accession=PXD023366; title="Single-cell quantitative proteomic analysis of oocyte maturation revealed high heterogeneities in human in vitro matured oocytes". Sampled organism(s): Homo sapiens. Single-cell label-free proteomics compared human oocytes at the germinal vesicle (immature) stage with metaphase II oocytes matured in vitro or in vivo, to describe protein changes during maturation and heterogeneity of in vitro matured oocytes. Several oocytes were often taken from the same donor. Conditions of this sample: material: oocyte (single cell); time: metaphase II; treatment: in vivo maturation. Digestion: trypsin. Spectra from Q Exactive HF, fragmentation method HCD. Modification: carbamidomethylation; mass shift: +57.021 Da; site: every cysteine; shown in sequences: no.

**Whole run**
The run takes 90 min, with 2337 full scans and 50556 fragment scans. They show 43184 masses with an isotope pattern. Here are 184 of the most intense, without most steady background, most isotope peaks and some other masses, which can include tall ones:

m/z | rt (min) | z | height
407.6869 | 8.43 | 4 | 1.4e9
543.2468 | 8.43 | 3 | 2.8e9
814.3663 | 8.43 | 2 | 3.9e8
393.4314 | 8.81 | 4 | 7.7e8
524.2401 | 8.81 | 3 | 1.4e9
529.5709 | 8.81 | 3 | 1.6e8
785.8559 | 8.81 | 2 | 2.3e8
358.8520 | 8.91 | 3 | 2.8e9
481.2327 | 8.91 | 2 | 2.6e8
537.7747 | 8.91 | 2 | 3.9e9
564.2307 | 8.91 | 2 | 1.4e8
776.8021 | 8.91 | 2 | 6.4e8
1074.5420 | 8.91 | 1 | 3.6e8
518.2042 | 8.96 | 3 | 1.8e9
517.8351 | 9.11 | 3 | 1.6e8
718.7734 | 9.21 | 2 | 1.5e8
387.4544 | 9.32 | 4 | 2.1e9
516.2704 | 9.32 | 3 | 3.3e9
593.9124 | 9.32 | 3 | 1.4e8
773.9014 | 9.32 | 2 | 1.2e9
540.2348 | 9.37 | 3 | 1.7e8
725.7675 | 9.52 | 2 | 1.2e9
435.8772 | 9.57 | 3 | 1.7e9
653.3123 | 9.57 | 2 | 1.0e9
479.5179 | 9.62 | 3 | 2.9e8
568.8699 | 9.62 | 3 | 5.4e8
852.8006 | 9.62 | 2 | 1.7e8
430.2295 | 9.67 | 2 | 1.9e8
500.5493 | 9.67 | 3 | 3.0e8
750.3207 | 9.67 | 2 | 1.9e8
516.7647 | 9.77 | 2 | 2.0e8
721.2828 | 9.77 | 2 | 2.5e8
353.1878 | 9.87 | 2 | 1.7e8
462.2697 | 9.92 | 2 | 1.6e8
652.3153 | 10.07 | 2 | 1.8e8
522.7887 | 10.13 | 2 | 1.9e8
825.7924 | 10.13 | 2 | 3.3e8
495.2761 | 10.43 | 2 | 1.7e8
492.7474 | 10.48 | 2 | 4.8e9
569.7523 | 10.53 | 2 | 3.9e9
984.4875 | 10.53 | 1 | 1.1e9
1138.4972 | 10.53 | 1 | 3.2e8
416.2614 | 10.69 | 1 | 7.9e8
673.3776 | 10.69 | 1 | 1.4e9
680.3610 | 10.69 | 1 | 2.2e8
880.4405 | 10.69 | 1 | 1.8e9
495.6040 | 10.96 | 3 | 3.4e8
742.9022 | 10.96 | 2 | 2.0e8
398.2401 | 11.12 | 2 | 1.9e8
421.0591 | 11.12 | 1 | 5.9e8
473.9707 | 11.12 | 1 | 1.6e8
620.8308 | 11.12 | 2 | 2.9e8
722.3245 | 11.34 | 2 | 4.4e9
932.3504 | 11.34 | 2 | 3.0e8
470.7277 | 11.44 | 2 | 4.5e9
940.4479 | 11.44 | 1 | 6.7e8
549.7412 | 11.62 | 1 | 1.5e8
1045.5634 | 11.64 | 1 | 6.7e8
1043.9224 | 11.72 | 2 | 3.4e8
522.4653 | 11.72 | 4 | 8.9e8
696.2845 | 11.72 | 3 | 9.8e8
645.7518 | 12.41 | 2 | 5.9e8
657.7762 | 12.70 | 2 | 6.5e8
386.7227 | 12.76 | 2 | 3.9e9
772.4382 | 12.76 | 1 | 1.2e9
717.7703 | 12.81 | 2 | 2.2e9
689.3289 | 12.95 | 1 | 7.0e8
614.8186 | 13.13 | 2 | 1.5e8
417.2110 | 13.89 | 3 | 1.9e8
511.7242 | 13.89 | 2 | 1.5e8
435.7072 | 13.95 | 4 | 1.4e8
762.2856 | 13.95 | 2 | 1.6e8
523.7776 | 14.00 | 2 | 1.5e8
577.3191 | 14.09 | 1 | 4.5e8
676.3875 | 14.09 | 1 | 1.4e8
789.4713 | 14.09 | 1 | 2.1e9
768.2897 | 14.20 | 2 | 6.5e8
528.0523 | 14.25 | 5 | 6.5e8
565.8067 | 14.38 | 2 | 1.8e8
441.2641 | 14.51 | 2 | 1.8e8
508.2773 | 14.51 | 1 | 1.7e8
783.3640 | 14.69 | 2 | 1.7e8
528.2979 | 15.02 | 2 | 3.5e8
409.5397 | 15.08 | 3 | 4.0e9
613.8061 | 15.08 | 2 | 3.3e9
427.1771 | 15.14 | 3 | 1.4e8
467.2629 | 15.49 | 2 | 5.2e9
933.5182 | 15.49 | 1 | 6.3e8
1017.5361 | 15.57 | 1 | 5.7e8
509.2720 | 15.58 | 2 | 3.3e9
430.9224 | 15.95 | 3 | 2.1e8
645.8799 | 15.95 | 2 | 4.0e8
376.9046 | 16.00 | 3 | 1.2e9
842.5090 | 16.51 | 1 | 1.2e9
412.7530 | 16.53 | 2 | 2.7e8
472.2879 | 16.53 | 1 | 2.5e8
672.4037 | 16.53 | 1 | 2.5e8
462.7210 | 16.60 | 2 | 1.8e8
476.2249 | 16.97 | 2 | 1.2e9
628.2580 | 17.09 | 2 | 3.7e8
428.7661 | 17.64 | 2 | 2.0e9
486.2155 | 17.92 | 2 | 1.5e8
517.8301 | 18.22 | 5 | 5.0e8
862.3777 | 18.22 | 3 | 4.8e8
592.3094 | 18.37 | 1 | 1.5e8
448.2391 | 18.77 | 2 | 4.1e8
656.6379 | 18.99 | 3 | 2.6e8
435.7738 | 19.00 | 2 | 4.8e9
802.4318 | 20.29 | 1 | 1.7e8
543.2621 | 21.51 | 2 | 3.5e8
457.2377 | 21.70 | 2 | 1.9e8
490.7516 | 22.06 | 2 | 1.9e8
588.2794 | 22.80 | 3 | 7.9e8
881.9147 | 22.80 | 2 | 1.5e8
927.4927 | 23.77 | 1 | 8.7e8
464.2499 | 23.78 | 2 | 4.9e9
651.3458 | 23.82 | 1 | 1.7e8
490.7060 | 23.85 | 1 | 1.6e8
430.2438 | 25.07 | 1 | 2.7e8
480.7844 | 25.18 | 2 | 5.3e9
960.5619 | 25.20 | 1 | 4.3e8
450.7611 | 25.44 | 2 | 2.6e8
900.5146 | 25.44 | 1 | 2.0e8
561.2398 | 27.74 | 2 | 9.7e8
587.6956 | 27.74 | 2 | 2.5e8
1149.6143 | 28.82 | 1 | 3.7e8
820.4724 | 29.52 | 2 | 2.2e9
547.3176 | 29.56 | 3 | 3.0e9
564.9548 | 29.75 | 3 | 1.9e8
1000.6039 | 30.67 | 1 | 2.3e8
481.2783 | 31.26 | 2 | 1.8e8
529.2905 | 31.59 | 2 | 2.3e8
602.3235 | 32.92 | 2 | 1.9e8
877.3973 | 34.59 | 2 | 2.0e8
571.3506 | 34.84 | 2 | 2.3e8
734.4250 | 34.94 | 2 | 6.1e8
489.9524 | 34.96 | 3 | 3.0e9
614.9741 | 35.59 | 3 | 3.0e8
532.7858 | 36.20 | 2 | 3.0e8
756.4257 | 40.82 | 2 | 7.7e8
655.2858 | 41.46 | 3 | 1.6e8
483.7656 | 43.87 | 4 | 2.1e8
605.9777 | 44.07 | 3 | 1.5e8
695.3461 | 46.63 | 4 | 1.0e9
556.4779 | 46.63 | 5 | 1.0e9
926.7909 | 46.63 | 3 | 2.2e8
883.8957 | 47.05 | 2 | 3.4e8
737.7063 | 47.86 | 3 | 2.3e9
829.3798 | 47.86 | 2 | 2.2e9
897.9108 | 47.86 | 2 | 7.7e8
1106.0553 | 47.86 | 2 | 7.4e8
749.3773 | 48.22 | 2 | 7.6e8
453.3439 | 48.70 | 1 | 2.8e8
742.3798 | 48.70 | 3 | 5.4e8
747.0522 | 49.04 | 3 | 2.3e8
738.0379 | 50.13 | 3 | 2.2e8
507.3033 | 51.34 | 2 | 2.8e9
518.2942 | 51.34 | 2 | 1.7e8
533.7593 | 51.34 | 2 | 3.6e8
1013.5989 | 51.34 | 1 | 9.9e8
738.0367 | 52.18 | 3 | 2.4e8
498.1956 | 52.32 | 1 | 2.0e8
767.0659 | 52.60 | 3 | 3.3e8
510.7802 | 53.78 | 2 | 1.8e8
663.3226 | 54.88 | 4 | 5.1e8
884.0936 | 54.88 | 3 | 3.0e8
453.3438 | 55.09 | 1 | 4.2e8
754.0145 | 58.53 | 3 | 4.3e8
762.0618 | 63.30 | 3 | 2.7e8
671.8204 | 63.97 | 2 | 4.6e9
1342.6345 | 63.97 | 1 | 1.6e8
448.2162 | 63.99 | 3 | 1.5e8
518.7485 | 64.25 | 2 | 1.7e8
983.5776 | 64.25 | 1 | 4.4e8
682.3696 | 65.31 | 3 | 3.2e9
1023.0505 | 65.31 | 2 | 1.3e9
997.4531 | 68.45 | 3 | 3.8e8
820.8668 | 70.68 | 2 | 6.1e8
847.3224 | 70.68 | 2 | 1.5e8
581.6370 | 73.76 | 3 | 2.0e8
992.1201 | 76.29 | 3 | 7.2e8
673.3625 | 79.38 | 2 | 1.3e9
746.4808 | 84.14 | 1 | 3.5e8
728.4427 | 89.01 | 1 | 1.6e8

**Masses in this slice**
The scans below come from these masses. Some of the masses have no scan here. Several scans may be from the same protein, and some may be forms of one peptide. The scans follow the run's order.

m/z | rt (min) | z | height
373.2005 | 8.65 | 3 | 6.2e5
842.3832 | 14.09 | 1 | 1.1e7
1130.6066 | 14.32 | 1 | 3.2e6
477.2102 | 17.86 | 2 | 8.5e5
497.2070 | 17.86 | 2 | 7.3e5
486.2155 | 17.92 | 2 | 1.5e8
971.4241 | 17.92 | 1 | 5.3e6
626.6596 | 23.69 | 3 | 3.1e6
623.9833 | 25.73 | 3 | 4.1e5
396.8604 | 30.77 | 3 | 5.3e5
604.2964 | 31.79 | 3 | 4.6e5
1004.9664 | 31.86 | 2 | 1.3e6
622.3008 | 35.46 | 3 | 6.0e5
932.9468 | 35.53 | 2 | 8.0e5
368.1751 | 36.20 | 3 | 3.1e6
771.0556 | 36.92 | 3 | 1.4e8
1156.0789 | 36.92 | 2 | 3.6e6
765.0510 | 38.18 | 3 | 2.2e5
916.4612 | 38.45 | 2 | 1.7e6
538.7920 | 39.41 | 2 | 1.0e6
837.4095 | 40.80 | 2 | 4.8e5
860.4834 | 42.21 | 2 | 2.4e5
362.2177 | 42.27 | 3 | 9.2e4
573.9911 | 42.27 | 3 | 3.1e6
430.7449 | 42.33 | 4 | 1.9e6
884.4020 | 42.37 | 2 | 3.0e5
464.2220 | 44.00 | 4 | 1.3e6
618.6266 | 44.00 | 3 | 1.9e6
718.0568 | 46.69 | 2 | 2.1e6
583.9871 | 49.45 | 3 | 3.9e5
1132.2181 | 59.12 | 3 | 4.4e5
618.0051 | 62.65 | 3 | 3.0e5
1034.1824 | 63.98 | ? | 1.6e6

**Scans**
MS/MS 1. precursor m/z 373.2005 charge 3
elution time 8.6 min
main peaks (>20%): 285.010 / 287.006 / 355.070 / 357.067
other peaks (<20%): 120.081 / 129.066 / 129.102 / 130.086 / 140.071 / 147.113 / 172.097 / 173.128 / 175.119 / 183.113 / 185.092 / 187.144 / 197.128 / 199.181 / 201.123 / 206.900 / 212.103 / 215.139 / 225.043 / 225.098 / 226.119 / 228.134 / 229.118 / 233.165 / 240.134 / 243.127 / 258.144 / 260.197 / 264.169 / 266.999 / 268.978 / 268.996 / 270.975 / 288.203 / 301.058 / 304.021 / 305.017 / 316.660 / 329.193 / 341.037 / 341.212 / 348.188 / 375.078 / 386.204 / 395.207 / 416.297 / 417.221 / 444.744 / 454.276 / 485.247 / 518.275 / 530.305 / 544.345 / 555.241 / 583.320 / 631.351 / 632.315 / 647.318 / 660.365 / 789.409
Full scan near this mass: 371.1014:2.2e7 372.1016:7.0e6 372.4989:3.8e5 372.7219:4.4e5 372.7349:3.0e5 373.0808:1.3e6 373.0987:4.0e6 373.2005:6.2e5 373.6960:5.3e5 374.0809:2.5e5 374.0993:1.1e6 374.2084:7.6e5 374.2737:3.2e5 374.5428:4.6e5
Likeliest peptide: QTVEDEKLR (confidence 90%)
Ions assigned:
ion	m/z
y1	175.119
b2-18	212.103
y4-18(2+)	264.169
y2	288.203
y6-18(2+)	386.204
y6(2+)	395.207
y3	416.297
y7(2+)	444.744
b5-18	555.241
y5	660.365
y6	789.409

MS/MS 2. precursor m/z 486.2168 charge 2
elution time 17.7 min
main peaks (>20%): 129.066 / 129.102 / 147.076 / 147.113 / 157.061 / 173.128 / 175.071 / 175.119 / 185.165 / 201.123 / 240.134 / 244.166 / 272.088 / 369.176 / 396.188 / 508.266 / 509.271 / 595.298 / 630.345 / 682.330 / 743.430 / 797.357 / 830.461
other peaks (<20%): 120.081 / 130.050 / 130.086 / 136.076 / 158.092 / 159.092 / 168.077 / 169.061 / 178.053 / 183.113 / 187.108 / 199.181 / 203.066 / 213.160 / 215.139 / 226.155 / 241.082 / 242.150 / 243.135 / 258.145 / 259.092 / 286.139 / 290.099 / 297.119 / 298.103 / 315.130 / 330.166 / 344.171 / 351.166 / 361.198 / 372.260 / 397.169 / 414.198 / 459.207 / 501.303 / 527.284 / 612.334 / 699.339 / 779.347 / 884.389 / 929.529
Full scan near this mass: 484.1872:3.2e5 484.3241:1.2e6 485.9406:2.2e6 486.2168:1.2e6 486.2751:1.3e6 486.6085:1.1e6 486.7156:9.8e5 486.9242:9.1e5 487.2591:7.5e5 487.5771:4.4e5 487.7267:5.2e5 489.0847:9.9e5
Likeliest peptide: SSDSSFWR (confidence 99%)
Ions assigned:
ion	m/z
imm F	120.081
a2	147.076
b2-18	157.061
y1-17	158.092
imm W	159.092
b2	175.071
y1	175.119
b3-18	272.088
b3	290.099
y2-17	344.171
y2	361.198
y3	508.266
y4	595.298
y5	682.330
y6-18	779.347
y6	797.357
y7	884.389
Likely co-fragmented peptide: QGEVIVSIEEKPK (3+, m/z 485.94): y1 147.113, y2 244.166, b3 315.130, y3 372.260, b4 414.198, y4 501.303, b5 527.284, y5 630.345, y6 743.430, y7 830.461, y8 929.529

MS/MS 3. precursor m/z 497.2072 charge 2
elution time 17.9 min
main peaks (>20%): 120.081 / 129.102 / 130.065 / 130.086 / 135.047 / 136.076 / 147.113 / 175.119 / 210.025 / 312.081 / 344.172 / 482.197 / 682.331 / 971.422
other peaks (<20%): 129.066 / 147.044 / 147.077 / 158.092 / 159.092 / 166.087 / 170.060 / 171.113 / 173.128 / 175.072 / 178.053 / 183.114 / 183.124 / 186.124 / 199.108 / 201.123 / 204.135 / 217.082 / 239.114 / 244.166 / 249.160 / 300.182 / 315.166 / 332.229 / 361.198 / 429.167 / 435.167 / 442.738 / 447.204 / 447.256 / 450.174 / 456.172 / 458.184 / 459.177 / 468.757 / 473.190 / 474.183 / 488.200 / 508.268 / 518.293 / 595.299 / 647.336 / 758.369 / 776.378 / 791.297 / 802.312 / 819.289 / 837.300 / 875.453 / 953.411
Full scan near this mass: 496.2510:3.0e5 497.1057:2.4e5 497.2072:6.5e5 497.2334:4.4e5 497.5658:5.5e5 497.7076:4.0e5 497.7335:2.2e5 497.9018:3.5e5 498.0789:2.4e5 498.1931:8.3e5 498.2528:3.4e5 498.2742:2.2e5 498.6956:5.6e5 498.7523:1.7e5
Against scan 2, this peptide measures about 21.98 Da heavier. Shared peaks include scan 2's b2, y1, y2, y3, y4 and y5. Moved by the same mass: scan 2's b3 to 312.081.
Likeliest peptide: SSDSSFWR with a sodium ion in place of a proton (+21.982 Da); the site is not settled (confidence 90%)
Ions assigned:
ion	m/z
imm F	120.081
a2	147.077
y1-17	158.092
imm W	159.092
b2	175.072
y1	175.119
b3	312.081
y2-17	344.172
y2	361.198
precursor-18(2+)	488.200
y3	508.268
y4	595.299
y5	682.331
a7	791.297
y6-17	802.312
b7	819.289

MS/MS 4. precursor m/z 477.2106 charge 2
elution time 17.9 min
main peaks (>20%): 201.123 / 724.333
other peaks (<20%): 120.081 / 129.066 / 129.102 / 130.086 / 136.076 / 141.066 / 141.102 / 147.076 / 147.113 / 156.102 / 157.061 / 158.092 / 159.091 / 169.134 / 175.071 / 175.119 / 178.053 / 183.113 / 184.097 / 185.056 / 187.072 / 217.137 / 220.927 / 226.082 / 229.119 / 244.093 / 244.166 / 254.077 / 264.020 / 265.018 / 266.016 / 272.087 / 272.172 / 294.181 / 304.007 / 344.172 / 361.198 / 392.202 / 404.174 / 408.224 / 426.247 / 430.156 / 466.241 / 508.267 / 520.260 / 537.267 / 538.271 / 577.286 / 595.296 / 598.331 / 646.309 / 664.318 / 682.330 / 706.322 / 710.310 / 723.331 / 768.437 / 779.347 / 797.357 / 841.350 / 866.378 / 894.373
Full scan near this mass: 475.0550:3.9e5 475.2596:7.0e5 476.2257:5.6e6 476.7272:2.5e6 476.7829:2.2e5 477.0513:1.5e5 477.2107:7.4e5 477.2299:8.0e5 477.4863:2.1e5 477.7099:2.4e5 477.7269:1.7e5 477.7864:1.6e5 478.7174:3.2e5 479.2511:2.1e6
Compared with scan 2, the neutral mass is about 18.01 Da lighter. Shared peaks include that scan's b2, y1, y2, y3, y4 and y5. Moved by the same mass: that scan's b3 to 272.087, y6 to 779.347, y7 to 866.378.
Likeliest peptide: SSD(-h2o)SSFWR (confidence 85%)
Ions assigned:
ion	m/z
imm F	120.081
a2	147.076
b2-18	157.061
y1-17	158.092
imm W	159.091
b2	175.071
y1	175.119
a3	244.093
b3-18	254.077
b3	272.087
y2-17	344.172
y2	361.198
y3	508.267
y4-18	577.286
y4	595.296
y5-18	664.318
y5	682.330
y6	779.347
y7	866.378

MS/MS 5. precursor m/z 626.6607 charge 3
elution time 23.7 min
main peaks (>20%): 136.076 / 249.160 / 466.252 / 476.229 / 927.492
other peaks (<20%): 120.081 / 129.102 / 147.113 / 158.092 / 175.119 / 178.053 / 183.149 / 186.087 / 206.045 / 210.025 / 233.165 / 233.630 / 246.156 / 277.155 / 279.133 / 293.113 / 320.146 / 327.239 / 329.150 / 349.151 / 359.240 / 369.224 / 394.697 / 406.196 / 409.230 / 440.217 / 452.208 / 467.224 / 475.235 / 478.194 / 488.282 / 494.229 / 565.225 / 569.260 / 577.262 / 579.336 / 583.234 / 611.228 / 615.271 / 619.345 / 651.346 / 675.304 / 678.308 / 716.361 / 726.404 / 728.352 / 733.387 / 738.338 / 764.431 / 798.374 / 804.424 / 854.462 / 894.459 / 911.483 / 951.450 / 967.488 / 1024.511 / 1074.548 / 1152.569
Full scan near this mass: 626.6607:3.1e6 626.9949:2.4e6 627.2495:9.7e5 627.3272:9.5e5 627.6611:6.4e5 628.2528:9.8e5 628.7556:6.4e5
Likeliest peptide: KVVYENAYGQFIGPHR (confidence 99%)
Ions assigned:
ion	m/z
imm F	120.081
imm Y	136.076
y1-17	158.092
y1	175.119
y4(2+)	233.630
b3	327.239
int. NAY	349.151
y3	409.230
y4	466.252
int. YENA	478.194
y5	579.336
b5	619.345
b6-17	716.361
y6	726.404
b6	733.387
b7	804.424
y7	854.462
y8-17	894.459
y8	911.483
b8	967.488
b9	1024.511
y9	1074.548
b10	1152.569

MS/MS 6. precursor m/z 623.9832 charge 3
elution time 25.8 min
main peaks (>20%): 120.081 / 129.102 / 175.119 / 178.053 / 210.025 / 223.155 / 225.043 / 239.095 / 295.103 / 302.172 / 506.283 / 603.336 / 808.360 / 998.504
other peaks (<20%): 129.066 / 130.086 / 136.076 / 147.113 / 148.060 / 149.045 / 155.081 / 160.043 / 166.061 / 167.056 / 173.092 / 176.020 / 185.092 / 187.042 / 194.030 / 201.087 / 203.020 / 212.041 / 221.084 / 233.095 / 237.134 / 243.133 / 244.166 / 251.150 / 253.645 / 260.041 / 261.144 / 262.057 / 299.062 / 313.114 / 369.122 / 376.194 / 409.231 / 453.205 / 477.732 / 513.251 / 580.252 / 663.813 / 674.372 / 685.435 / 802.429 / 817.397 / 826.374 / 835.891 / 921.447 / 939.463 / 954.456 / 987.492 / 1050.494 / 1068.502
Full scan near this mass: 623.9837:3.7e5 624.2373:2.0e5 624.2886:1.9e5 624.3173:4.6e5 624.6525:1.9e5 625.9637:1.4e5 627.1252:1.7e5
Likeliest peptide: EMLSHLDLEQAPPPHR (confidence 99%)
Ions assigned:
ion	m/z
y1	175.119
a2	233.095
y4(2+)	253.645
y5(2+)	302.172
y3	409.231
y4	506.283
b5-18	580.252
y5	603.336
y6	674.372
y7	802.429
b7-18	808.360
b7	826.374
b8-18	921.447
b8	939.463
b9-18	1050.494
b9	1068.502

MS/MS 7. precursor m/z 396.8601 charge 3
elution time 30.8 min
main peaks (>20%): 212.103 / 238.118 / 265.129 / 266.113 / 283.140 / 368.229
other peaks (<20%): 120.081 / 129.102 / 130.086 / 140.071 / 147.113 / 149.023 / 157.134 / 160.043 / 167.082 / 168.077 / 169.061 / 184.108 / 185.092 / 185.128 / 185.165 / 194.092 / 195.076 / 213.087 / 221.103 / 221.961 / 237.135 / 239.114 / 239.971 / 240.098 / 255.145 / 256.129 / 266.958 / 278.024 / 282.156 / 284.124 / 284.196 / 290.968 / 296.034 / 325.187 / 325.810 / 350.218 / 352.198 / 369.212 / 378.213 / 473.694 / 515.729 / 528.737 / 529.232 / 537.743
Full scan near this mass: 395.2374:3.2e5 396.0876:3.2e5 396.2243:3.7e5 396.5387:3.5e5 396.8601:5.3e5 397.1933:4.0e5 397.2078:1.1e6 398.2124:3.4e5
Likeliest peptide: no reliable match

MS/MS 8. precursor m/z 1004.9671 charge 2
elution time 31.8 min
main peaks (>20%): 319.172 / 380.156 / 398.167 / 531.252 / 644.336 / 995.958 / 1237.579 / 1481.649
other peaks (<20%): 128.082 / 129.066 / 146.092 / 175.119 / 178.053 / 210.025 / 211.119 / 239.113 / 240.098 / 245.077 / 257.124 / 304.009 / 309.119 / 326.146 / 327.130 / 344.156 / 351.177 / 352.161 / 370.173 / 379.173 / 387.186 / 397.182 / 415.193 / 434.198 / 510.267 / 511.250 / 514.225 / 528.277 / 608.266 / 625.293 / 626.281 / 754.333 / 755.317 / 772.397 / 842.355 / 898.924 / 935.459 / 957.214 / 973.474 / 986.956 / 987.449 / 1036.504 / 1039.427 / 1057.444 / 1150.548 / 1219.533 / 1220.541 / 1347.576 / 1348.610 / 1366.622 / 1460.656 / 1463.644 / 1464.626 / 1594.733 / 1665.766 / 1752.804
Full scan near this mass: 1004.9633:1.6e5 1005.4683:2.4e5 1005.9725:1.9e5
Likeliest peptide: QQSALDESNTYQLPDGSR (confidence 99%)
Ions assigned:
ion	m/z
y1	175.119
b2-18	239.113
b2-17	240.098
int. DE	245.077
b2	257.124
y3	319.172
b3-18	326.146
b3-17	327.130
b3	344.156
int. SALD	387.186
b4-18	397.182
b4-17	398.167
b4	415.193
y4	434.198
b5-18	510.267
b5-17	511.250
y5-17	514.225
b5	528.277
y5	531.252
b6-18	625.293
b6-17	626.281
y6	644.336
b7-18	754.333
b7-17	755.317
y7	772.397
b8-17	842.355
y8	935.459
precursor-18(2+)	995.958
y9	1036.504
b10-17	1057.444
y10	1150.548
y11	1237.579
b12-18	1347.576
y12-18	1348.610
y12	1366.622
b13-18	1460.656
y13-18	1463.644
y13-17	1464.626
y13	1481.649
y14	1594.733
y15	1665.766
y16	1752.804

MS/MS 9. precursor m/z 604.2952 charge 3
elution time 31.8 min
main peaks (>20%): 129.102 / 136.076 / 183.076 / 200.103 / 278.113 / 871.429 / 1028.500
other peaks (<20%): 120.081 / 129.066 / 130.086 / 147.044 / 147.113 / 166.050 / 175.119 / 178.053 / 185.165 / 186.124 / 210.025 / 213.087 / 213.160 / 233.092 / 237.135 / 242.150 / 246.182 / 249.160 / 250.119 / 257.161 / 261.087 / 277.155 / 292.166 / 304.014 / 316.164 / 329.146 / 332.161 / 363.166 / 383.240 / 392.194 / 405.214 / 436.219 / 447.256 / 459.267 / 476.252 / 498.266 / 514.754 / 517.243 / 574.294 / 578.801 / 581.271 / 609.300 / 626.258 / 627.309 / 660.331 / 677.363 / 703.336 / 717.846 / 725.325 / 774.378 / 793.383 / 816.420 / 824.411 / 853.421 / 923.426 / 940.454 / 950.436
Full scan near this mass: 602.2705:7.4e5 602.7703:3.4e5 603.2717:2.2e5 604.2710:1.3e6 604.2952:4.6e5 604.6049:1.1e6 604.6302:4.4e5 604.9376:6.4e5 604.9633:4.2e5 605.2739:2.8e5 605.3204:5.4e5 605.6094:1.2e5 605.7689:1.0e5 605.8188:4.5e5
Likeliest peptide: YNVDYKPDIEDGNLR (confidence 99%)
Ions assigned:
ion	m/z
imm Y	136.076
y1	175.119
a2	250.119
b2-17	261.087
b2	278.113
int. NVD	329.146
y4	459.267
y9(2+)	514.754
y5	574.294
y10(2+)	578.801
y11(2+)	660.331
y6	703.336
y12(2+)	717.846
y7	816.420
y9	1028.500

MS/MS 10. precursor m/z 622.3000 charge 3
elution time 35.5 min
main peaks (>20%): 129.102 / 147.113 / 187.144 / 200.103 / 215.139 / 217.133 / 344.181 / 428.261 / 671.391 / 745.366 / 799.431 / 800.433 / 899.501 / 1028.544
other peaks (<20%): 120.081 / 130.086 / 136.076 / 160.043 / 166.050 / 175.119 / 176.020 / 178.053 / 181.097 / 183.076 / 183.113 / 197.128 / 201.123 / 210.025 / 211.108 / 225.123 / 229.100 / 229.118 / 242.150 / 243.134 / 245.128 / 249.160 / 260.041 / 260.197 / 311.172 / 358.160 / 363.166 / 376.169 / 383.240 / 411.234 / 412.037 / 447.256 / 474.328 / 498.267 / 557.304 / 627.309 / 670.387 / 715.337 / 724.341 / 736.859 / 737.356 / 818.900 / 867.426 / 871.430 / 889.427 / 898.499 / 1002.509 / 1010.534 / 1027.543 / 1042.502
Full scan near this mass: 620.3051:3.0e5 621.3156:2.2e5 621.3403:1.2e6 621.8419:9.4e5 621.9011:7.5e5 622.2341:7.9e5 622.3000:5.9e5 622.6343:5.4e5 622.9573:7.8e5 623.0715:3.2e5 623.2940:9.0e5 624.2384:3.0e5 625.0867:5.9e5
Likeliest peptide: MPFPVNHGASSEDTLLK with a sodium ion in place of a proton (+21.982 Da) (unlocalised) (confidence 90%)
Ions assigned:
ion	m/z
imm F	120.081
y1-18	129.102
y1-17	130.086
y1	147.113
y3(2+)	187.144
b2	229.100
y2	260.197
int. PVN	311.172
b3-18	358.160
b3	376.169
y4	474.328
y14-17(2+)	736.859
y14-17(2+)+i	737.356
y14(2+)	745.366
y15(2+)	818.900
y16(2+)	867.426
y10	1042.502

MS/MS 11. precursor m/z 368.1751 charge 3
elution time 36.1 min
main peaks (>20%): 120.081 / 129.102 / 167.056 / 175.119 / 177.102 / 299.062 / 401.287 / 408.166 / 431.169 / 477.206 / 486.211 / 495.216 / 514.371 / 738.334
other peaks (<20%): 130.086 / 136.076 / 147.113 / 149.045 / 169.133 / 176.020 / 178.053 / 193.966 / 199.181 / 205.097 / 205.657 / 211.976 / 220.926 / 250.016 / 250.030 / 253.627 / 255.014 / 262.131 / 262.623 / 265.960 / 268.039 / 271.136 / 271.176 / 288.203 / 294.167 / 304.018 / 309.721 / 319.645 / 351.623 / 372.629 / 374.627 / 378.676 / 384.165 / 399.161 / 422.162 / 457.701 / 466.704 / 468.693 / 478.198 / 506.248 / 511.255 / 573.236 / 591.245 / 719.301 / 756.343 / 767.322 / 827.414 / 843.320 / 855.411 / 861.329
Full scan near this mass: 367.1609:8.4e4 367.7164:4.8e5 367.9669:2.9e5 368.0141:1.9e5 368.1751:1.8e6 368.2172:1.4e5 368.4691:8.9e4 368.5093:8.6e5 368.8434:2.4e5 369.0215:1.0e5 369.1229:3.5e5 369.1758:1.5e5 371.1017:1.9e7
Likeliest peptide: LGFEDGSVLK, carrying a calcium ion in place of two protons (+37.947 Da) at an undetermined site (confidence 40%)
Ions assigned:
ion	m/z
imm F	120.081
y1-18	129.102
y1-17	130.086
y1	147.113
y6-18(2+)	319.645
y7-18(2+)	384.165
y8-18(2+)	457.701
y8(2+)	466.704
y9-18(2+)	486.211
y9(2+)	495.216
y7-18	767.322
b8	843.320

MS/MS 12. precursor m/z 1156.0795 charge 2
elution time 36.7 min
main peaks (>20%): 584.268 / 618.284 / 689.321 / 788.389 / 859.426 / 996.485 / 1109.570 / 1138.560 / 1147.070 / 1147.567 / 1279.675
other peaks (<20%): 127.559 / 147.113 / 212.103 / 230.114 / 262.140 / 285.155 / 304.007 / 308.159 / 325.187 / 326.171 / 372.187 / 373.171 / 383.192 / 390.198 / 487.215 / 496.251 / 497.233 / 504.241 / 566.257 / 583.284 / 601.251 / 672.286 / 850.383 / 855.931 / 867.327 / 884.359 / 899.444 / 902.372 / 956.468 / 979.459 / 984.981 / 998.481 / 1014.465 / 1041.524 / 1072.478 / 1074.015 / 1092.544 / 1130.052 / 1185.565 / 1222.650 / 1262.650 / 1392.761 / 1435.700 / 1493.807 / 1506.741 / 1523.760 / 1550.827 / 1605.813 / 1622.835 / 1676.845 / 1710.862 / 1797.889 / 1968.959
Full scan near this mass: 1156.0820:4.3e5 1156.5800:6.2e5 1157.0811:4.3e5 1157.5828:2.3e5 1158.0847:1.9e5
Likeliest peptide: QTIGNSCGTIGLIHAVANNQDK (confidence 99%)
Ions assigned:
ion	m/z
y1	147.113
b2-18	212.103
b2	230.114
y2	262.140
int. IGN	285.155
b3-18	325.187
b3-17	326.171
y3-18	372.187
y3-17	373.171
b4-17	383.192
y3	390.198
y4-17	487.215
b5-18	496.251
b5-17	497.233
y4	504.241
b6-18	583.284
b6-17	584.268
y5	618.284
y6	689.321
y7	788.389
y16(2+)	855.931
y8	859.426
y17(2+)	899.444
b9-17	902.372
y18(2+)	956.468
y9-17	979.459
y19(2+)	984.981
y9	996.485
b10-18	1014.465
y20(2+)	1041.524
b11-17	1072.478
b21-18(2+)	1074.015
y10-17	1092.544
y10	1109.570
precursor-18(2+)	1147.070
precursor-17(2+)	1147.567
b12-17	1185.565
y11	1222.650
y12-17	1262.650
y12	1279.675
y13	1392.761
b14-17	1435.700
y14	1493.807
b15-17	1506.741
b15	1523.760
y15	1550.827
b16-17	1605.813
b16	1622.835
b17-17	1676.845
y16	1710.862
y17	1797.889
y19	1968.959

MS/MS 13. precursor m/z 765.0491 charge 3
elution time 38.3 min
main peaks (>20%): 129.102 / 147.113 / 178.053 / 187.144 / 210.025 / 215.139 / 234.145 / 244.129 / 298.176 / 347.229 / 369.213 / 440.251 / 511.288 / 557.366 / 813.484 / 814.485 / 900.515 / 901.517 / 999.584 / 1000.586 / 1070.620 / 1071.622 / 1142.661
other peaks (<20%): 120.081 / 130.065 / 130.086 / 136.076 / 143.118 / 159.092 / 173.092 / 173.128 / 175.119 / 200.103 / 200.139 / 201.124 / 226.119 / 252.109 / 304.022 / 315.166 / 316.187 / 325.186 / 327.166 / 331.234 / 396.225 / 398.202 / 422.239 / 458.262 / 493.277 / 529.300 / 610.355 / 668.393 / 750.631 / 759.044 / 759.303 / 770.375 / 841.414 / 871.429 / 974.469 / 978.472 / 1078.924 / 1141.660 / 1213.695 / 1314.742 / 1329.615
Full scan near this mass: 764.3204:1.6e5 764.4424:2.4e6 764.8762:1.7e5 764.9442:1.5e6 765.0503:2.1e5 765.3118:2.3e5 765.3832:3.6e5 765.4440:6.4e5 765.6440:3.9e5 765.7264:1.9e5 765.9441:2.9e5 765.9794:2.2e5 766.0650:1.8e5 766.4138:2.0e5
Likeliest peptide: QTIGNSCGTIGLIHAVANNQD(-h2o)K (confidence 40%)
Ions assigned:
ion	m/z
y1-18	129.102
y1-17	130.086
y1	147.113
y2-18	226.119
y2	244.129
b3-18	325.186
precursor-18(3+)	759.044
y7	770.375
y8	841.414
y9	978.472

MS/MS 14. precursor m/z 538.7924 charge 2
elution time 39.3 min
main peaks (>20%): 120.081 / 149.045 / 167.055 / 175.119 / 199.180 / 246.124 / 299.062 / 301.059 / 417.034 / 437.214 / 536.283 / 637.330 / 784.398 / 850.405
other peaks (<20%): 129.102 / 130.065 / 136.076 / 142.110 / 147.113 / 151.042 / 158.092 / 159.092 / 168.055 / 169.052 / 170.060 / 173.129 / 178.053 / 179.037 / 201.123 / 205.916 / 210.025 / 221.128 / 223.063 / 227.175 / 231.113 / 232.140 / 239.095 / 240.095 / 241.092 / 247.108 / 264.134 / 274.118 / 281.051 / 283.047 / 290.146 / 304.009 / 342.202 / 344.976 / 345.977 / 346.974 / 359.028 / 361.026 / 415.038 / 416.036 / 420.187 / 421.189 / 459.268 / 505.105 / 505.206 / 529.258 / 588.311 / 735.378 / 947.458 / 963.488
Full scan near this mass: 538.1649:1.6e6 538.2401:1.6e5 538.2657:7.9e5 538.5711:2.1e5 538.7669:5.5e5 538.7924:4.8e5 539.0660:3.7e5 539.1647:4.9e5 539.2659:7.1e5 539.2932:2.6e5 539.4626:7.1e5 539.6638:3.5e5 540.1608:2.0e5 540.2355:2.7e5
Likeliest peptide: LLDFEQVGR (confidence 99%)
Ions assigned:
ion	m/z
imm F	120.081
y1-17	158.092
y1	175.119
a2	199.180
b2	227.175
y2	232.140
b3	342.202
y4	459.268
y5	588.311
y6	735.378
y7	850.405
y8	963.488

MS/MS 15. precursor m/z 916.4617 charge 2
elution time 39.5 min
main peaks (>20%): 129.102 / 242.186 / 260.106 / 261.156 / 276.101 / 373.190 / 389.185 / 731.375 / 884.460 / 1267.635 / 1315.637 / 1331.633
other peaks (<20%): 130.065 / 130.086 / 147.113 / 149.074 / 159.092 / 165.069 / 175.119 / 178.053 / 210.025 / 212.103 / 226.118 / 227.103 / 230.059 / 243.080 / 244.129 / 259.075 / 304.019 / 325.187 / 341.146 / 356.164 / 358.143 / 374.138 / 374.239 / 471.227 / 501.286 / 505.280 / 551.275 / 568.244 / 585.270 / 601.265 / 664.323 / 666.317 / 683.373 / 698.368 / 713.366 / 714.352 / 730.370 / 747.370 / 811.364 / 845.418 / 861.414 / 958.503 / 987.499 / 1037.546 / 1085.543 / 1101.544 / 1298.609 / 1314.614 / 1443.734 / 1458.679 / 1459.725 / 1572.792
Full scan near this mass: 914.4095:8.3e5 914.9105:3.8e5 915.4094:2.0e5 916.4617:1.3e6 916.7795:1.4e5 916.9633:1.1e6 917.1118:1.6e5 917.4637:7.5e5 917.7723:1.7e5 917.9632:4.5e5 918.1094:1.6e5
Likeliest peptide: MQLKPM(ox)EINPEMLNK (confidence 99%)
Ions assigned:
ion	m/z
y1-18	129.102
y1-17	130.086
y1	147.113
int. NP	212.103
int. PE	227.103
int. LK	242.186
b2-17	243.080
y2-17	244.129
b2	260.106
y2	261.156
int. INP	325.187
int. NPE	341.146
b3-17	356.164
int. PEM	358.143
b3	373.190
int. PM(ox)E	374.138
y3	374.239
int. PEML	471.227
b4	501.286
y4	505.280
b9(2+)	551.275
int. PEMLN	585.270
int. PM(ox)EIN	601.265
b11(2+)	664.323
y11(2+)	666.317
y12-64(2+)	698.368
y6-18	713.366
y6-17	714.352
y12(2+)	730.370
y6	731.375
y7	845.418
precursor-64(2+)	884.460
y8	958.503
b8	987.499
b9-64	1037.546
b9	1101.544
y11-64	1267.635
y11-17	1314.614
y11	1331.633
b12	1458.679
y12	1459.725

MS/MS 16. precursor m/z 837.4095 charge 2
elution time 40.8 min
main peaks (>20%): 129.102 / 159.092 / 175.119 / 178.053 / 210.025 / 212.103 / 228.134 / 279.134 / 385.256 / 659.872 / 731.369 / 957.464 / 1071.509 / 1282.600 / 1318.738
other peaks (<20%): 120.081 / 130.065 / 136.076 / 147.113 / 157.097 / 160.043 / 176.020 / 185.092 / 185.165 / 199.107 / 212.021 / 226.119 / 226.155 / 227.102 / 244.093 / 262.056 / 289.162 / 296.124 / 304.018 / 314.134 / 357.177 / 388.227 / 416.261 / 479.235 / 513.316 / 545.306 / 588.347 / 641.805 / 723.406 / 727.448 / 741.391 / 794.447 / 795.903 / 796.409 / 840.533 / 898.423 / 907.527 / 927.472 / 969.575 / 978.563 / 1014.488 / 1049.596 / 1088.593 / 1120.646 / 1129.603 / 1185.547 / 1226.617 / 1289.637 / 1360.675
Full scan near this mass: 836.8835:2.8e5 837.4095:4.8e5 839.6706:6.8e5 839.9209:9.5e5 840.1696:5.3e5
Likeliest peptide: SPEACCELTLQPLR (confidence 90%)
Ions assigned:
ion	m/z
a2	157.097
y1	175.119
b2	185.092
b3-18	296.124
b3	314.134
y3	385.256
y4	513.316
y6	727.448
y7	840.533
y8	969.575
y9	1129.603
y10	1289.637
y11	1360.675

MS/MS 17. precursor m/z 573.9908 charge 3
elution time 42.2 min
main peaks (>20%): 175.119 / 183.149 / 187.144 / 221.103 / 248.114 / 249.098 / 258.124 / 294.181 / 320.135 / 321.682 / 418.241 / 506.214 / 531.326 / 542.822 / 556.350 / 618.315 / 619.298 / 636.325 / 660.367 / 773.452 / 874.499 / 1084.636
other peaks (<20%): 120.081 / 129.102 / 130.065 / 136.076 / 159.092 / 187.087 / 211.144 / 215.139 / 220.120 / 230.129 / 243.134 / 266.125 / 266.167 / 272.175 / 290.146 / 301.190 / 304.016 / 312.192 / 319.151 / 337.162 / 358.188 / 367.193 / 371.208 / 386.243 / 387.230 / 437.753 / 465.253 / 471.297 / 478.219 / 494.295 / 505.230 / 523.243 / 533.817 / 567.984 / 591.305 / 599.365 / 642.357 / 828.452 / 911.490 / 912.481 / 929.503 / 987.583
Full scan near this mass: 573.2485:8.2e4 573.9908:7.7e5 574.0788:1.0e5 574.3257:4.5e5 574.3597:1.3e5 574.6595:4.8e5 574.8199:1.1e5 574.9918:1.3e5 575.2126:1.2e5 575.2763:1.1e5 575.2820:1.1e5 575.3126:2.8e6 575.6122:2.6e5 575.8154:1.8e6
Likeliest peptide: QHAWLPLTIEIKDR (confidence 99%)
Ions assigned:
ion	m/z
imm W	159.092
y1	175.119
int. LP-28	183.149
int. LT-28	187.144
int. LP	211.144
int. LT	215.139
int. AW-28	230.129
int. IE	243.134
b2-18	248.114
b2-17	249.098
int. AW	258.124
b2	266.125
y4(2+)	266.167
y2	290.146
int. PLT-18	294.181
int. PLT	312.192
b3-18	319.151
b3-17	320.135
y5-18(2+)	321.682
b3	337.162
b6-18(2+)	358.188
b6(2+)	367.193
int. AWL	371.208
y6(2+)	387.230
y3	418.241
y7(2+)	437.753
b8-18(2+)	465.253
y8(2+)	494.295
b4-18	505.230
b4-17	506.214
b4	523.243
y4	531.326
y9-18(2+)	533.817
y9(2+)	542.822
precursor-18(3+)	567.984
y10(2+)	599.365
b5-18	618.315
b5-17	619.298
b5	636.325
y5-18	642.357
y5	660.367
y6	773.452
b7-18	828.452
y7	874.499
b8-18	929.503
y8	987.583
y9	1084.636

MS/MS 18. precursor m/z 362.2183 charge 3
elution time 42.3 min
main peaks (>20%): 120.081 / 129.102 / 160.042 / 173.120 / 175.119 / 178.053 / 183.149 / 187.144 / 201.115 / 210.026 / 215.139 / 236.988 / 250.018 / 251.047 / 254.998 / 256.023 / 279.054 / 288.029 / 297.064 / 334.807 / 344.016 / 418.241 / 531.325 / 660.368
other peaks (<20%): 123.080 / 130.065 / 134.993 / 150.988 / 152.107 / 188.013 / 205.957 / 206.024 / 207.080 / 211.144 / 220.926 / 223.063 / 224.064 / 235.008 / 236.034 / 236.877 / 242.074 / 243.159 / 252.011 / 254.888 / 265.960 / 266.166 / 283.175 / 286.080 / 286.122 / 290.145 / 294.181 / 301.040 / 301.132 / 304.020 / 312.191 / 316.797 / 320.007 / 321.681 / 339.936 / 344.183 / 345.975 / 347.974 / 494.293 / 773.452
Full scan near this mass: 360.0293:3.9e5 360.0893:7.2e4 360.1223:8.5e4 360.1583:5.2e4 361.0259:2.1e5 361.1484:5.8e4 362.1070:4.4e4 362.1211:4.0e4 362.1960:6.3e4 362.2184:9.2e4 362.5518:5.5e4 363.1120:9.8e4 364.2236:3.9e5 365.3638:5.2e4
Relative to scan 17, this peptide measures about 635.32 Da lighter. The two peak together, so the shorter may have broken off the longer in the ion source. Shared peaks include scan 17's y1, y2, y3, y4, y4(2+), y5, y6 and y8(2+).
Likeliest peptide: PLTIEIKDR (confidence 99%)
Ions assigned:
ion	m/z
y1	175.119
a2	183.149
b2	211.144
y4(2+)	266.166
y2	290.145
b3-18	294.181
b3	312.191
y5-18(2+)	321.681
y3	418.241
y8(2+)	494.293
y4	531.325
y5	660.368
y6	773.452

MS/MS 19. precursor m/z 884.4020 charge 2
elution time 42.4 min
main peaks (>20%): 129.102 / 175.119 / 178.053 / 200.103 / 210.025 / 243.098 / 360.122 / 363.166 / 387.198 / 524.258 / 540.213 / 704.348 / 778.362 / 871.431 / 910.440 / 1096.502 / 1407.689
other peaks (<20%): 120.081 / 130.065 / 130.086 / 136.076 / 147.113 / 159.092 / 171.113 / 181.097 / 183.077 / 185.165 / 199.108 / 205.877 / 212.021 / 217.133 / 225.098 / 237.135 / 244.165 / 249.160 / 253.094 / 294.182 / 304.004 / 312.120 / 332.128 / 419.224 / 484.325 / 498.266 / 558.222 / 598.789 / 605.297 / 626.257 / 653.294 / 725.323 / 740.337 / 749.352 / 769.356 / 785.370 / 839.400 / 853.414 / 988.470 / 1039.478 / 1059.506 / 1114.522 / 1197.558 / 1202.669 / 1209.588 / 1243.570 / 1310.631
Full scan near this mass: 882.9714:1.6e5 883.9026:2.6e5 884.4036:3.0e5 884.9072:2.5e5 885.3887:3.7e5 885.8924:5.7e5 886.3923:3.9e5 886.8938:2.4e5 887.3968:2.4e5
Likeliest peptide: AECPTLGEAVTDHPDR (confidence 99%)
Ions assigned:
ion	m/z
y1	175.119
b2-18	183.077
y3	387.198
y4	524.258
y11(2+)	605.297
y13(2+)	704.348
y6	740.337
y7	839.400
y8	910.440
y9	1039.478
y10	1096.502
y11	1209.588
y12	1310.631
y13	1407.689

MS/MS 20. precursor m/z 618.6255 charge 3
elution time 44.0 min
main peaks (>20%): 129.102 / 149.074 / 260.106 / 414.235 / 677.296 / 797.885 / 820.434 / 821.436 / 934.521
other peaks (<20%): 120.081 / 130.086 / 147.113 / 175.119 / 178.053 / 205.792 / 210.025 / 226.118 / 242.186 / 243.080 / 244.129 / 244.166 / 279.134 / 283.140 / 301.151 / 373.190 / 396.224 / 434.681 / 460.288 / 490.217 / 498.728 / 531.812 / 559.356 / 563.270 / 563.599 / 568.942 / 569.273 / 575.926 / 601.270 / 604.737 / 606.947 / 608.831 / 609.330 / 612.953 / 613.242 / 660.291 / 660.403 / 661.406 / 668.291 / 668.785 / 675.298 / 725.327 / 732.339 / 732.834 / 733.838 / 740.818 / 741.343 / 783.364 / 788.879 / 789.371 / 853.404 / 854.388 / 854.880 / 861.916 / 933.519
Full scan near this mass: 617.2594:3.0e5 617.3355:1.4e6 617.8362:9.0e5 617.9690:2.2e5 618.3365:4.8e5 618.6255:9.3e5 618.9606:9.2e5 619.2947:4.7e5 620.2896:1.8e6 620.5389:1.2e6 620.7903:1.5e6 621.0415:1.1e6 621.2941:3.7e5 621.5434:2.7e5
Compared with scan 15, the neutral mass is about 21.95 Da heavier. Recurring here: scan 15's b2, b3 and y1. Shifted by that mass, divided by the ion's charge: scan 15's b11(2+) to 675.298, y11(2+) to 677.296, y12(2+) to 741.343.
Likeliest peptide: MQLKPMEINPEMLNK, carrying a calcium ion in place of two protons (+37.947 Da) at an undetermined site (confidence 90%)
Ions assigned:
ion	m/z
y1-18	129.102
y1-17	130.086
y1	147.113
b2-17	243.080
y2-17	244.129
b2	260.106
b3	373.190
y8-17(2+)	490.217
y8(2+)	498.728
precursor-17(3+)	612.953
y11-18(2+)	668.291
y11-17(2+)	668.785
b11(2+)	675.298
y11(2+)	677.296
y12-18(2+)	732.339
y12-17(2+)	732.834
b12(2+)	740.818
y12(2+)	741.343
y13-18(2+)	788.879
y13-17(2+)	789.371
y13(2+)	797.885
y14-17(2+)	853.404
b14(2+)	854.388
y14(2+)	861.916

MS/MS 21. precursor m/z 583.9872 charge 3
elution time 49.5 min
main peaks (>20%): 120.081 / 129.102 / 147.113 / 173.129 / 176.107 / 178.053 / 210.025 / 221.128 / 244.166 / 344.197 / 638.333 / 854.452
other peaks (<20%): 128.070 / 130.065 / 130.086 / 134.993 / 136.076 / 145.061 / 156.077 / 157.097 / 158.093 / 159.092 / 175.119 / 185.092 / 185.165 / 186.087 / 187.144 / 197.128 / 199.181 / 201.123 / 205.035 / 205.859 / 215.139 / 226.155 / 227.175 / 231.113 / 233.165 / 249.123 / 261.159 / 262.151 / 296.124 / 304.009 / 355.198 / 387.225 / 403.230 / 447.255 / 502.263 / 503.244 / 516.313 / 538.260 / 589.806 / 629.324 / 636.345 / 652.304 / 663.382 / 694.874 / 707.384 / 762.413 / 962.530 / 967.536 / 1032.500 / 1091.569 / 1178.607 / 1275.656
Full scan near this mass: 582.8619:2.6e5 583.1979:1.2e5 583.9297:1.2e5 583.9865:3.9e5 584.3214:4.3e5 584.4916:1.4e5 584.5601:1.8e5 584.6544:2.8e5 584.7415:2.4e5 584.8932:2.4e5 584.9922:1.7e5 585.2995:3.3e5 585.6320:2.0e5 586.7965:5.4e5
Likeliest peptide: FTILPSESLNKFEPK (confidence 99%)
Ions assigned:
ion	m/z
imm F	120.081
y1-18	129.102
y1-17	130.086
y1	147.113
int. PS-28	157.097
int. SL-28	173.129
int. PS	185.092
int. TI-28	187.144
int. TI-18	197.128
int. IL-28	199.181
int. SL	201.123
int. TI	215.139
a2	221.128
y2-18	226.155
int. IL	227.175
b2-18	231.113
y2	244.166
b2	249.123
b3-18	344.197
y3-18	355.198
y4-18	502.263
y10(2+)	589.806
y11-18(2+)	629.324
y11(2+)	638.333
y12(2+)	694.874
y6	762.413
y8	962.530
y9	1091.569
y10	1178.607
y11	1275.656

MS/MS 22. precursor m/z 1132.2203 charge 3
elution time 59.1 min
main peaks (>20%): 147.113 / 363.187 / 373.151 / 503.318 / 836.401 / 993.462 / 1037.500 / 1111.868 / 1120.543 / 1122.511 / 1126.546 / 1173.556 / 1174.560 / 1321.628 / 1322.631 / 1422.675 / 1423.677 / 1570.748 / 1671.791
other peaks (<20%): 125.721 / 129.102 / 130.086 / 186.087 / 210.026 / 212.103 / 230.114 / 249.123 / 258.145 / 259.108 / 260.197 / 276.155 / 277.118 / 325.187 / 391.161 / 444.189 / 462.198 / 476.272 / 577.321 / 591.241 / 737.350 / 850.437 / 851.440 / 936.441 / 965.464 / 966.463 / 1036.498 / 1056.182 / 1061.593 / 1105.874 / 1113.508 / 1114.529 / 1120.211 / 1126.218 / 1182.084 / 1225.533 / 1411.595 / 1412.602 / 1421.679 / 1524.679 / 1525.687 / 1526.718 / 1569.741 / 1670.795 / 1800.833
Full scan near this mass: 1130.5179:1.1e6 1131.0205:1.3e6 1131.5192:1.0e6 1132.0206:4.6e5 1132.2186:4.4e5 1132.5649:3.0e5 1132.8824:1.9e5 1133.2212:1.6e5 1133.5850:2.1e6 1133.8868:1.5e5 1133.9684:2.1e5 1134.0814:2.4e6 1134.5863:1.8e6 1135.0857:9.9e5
Likeliest peptide: QTIGNSCGTIGLIHAVANNQDKLGFEDGSVLK, carrying a calcium ion in place of two protons (+37.947 Da) at an undetermined site (confidence 40%)
Ions assigned:
ion	m/z
y1-18	129.102
y1-17	130.086
y1	147.113
b2-18	212.103
b2	230.114
y2	260.197
b3-18	325.187
y5	503.318
y13(2+)	737.350
y17(2+)	936.441
precursor-18(3+)	1126.218
precursor-17(3+)	1126.546
y22(2+)	1182.084
y29(2+)	1526.718

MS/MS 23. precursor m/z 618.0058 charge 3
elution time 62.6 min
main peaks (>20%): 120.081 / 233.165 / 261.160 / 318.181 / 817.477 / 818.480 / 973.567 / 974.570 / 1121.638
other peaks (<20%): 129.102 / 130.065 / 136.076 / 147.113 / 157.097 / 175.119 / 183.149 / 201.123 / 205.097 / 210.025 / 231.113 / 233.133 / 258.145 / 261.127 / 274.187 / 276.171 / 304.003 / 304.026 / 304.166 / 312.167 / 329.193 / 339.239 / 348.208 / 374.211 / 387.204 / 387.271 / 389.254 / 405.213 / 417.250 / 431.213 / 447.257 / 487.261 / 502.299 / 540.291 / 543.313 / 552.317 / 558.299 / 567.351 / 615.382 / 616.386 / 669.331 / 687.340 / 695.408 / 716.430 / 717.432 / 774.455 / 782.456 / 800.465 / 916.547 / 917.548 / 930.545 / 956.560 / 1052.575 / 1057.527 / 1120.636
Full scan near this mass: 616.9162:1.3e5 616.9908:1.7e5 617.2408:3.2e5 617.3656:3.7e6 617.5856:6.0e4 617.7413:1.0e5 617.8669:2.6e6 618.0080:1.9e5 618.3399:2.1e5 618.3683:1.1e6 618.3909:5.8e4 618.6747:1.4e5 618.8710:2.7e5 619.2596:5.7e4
Likeliest peptide: Q(-nh3)FVPIKVEQIEAGTPGR (confidence 35%)
Ions assigned:
ion	m/z
imm F	120.081
y1	175.119
a2	231.113
y3-17	312.167
y3	329.193
y5	487.261
y6-18	540.291
y6	558.299
y7-18	669.331
y7	687.340
b9	1052.575
y10	1057.527

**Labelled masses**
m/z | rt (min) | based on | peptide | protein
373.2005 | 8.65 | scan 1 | QTVEDEKLR | HSPA2
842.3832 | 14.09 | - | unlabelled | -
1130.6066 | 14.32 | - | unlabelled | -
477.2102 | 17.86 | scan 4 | SSD(-h2o)SSFWR | TCL1A
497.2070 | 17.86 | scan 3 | SSDSSFWR plus a sodium ion in place of a proton (+21.982 Da), site not determined | TCL1A
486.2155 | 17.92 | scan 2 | SSDSSFWR | TCL1A
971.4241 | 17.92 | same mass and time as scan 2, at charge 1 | SSDSSFWR | TCL1A
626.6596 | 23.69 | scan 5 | KVVYENAYGQFIGPHR | TXNRD1
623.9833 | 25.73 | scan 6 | EMLSHLDLEQAPPPHR | MYOCOS
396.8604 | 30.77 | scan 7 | unlabelled | -
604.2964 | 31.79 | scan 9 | YNVDYKPDIEDGNLR | PIWIL3
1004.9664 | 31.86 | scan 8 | QQSALDESNTYQLPDGSR | ACTL8
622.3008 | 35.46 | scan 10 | MPFPVNHGASSEDTLLK + a sodium ion in place of a proton (+21.982 Da) (site open) | UCHL1
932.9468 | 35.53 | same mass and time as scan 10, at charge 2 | MPFPVNHGASSEDTLLK and a sodium ion in place of a proton (+21.982 Da), position not fixed by the fragments | UCHL1
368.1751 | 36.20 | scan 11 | LGFEDGSVLK and a calcium ion in place of two protons (+37.947 Da), position not fixed by the fragments (only a guess) | UCHL1, if the peptide is right
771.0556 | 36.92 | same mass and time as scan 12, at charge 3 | QTIGNSCGTIGLIHAVANNQDK | UCHL1
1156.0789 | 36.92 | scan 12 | QTIGNSCGTIGLIHAVANNQDK | UCHL1
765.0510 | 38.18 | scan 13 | QTIGNSCGTIGLIHAVANNQD(-h2o)K (only a guess) | UCHL1, if the peptide is right
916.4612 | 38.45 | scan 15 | MQLKPM(ox)EINPEMLNK | UCHL1
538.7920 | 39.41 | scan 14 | LLDFEQVGR | PIWIL3
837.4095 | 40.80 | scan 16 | SPEACCELTLQPLR | UROD
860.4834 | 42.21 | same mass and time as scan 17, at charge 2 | QHAWLPLTIEIKDR | TCL1A
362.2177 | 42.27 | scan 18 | PLTIEIKDR | TCL1A
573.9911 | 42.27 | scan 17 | QHAWLPLTIEIKDR | TCL1A
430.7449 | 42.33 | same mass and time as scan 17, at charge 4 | QHAWLPLTIEIKDR | TCL1A
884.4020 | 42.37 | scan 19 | AECPTLGEAVTDHPDR | TCL1A
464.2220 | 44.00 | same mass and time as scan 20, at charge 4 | MQLKPMEINPEMLNK + a calcium ion in place of two protons (+37.947 Da) (site open) | UCHL1
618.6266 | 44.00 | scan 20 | MQLKPMEINPEMLNK, carrying a calcium ion in place of two protons (+37.947 Da) at an undetermined site | UCHL1
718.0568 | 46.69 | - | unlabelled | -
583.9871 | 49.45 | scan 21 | FTILPSESLNKFEPK | OVCH1
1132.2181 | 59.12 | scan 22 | QTIGNSCGTIGLIHAVANNQDKLGFEDGSVLK + a calcium ion in place of two protons (+37.947 Da) (site open) (only a guess) | UCHL1, if the peptide is right
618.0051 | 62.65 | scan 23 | Q(-nh3)FVPIKVEQIEAGTPGR (only a guess) | TXNRD1, if the peptide is right
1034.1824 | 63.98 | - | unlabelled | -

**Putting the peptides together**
- Scans 2, 3, 4, 17, 18 and 19: 4 peptides of T-cell leukemia/lymphoma protein 1A (TCL1A, P56279). These scans cover residues 2-17, 31-44 and 86-93 of its 114 residues.
- Scans 9 and 14: 2 peptides of Piwi-like protein 3 (PIWIL3, Q7Z3Z3). These scans cover residues 145-159 and 235-243 of its 882 residues.
- Scans 10, 12, 15 and 20: 3 peptides of Ubiquitin carboxyl-terminal hydrolase isozyme L1 (UCHL1, P09936). These scans cover residues 1-15, 84-105 and 179-195 of its 223 residues. Scans 11, 13 and 22 may belong here too.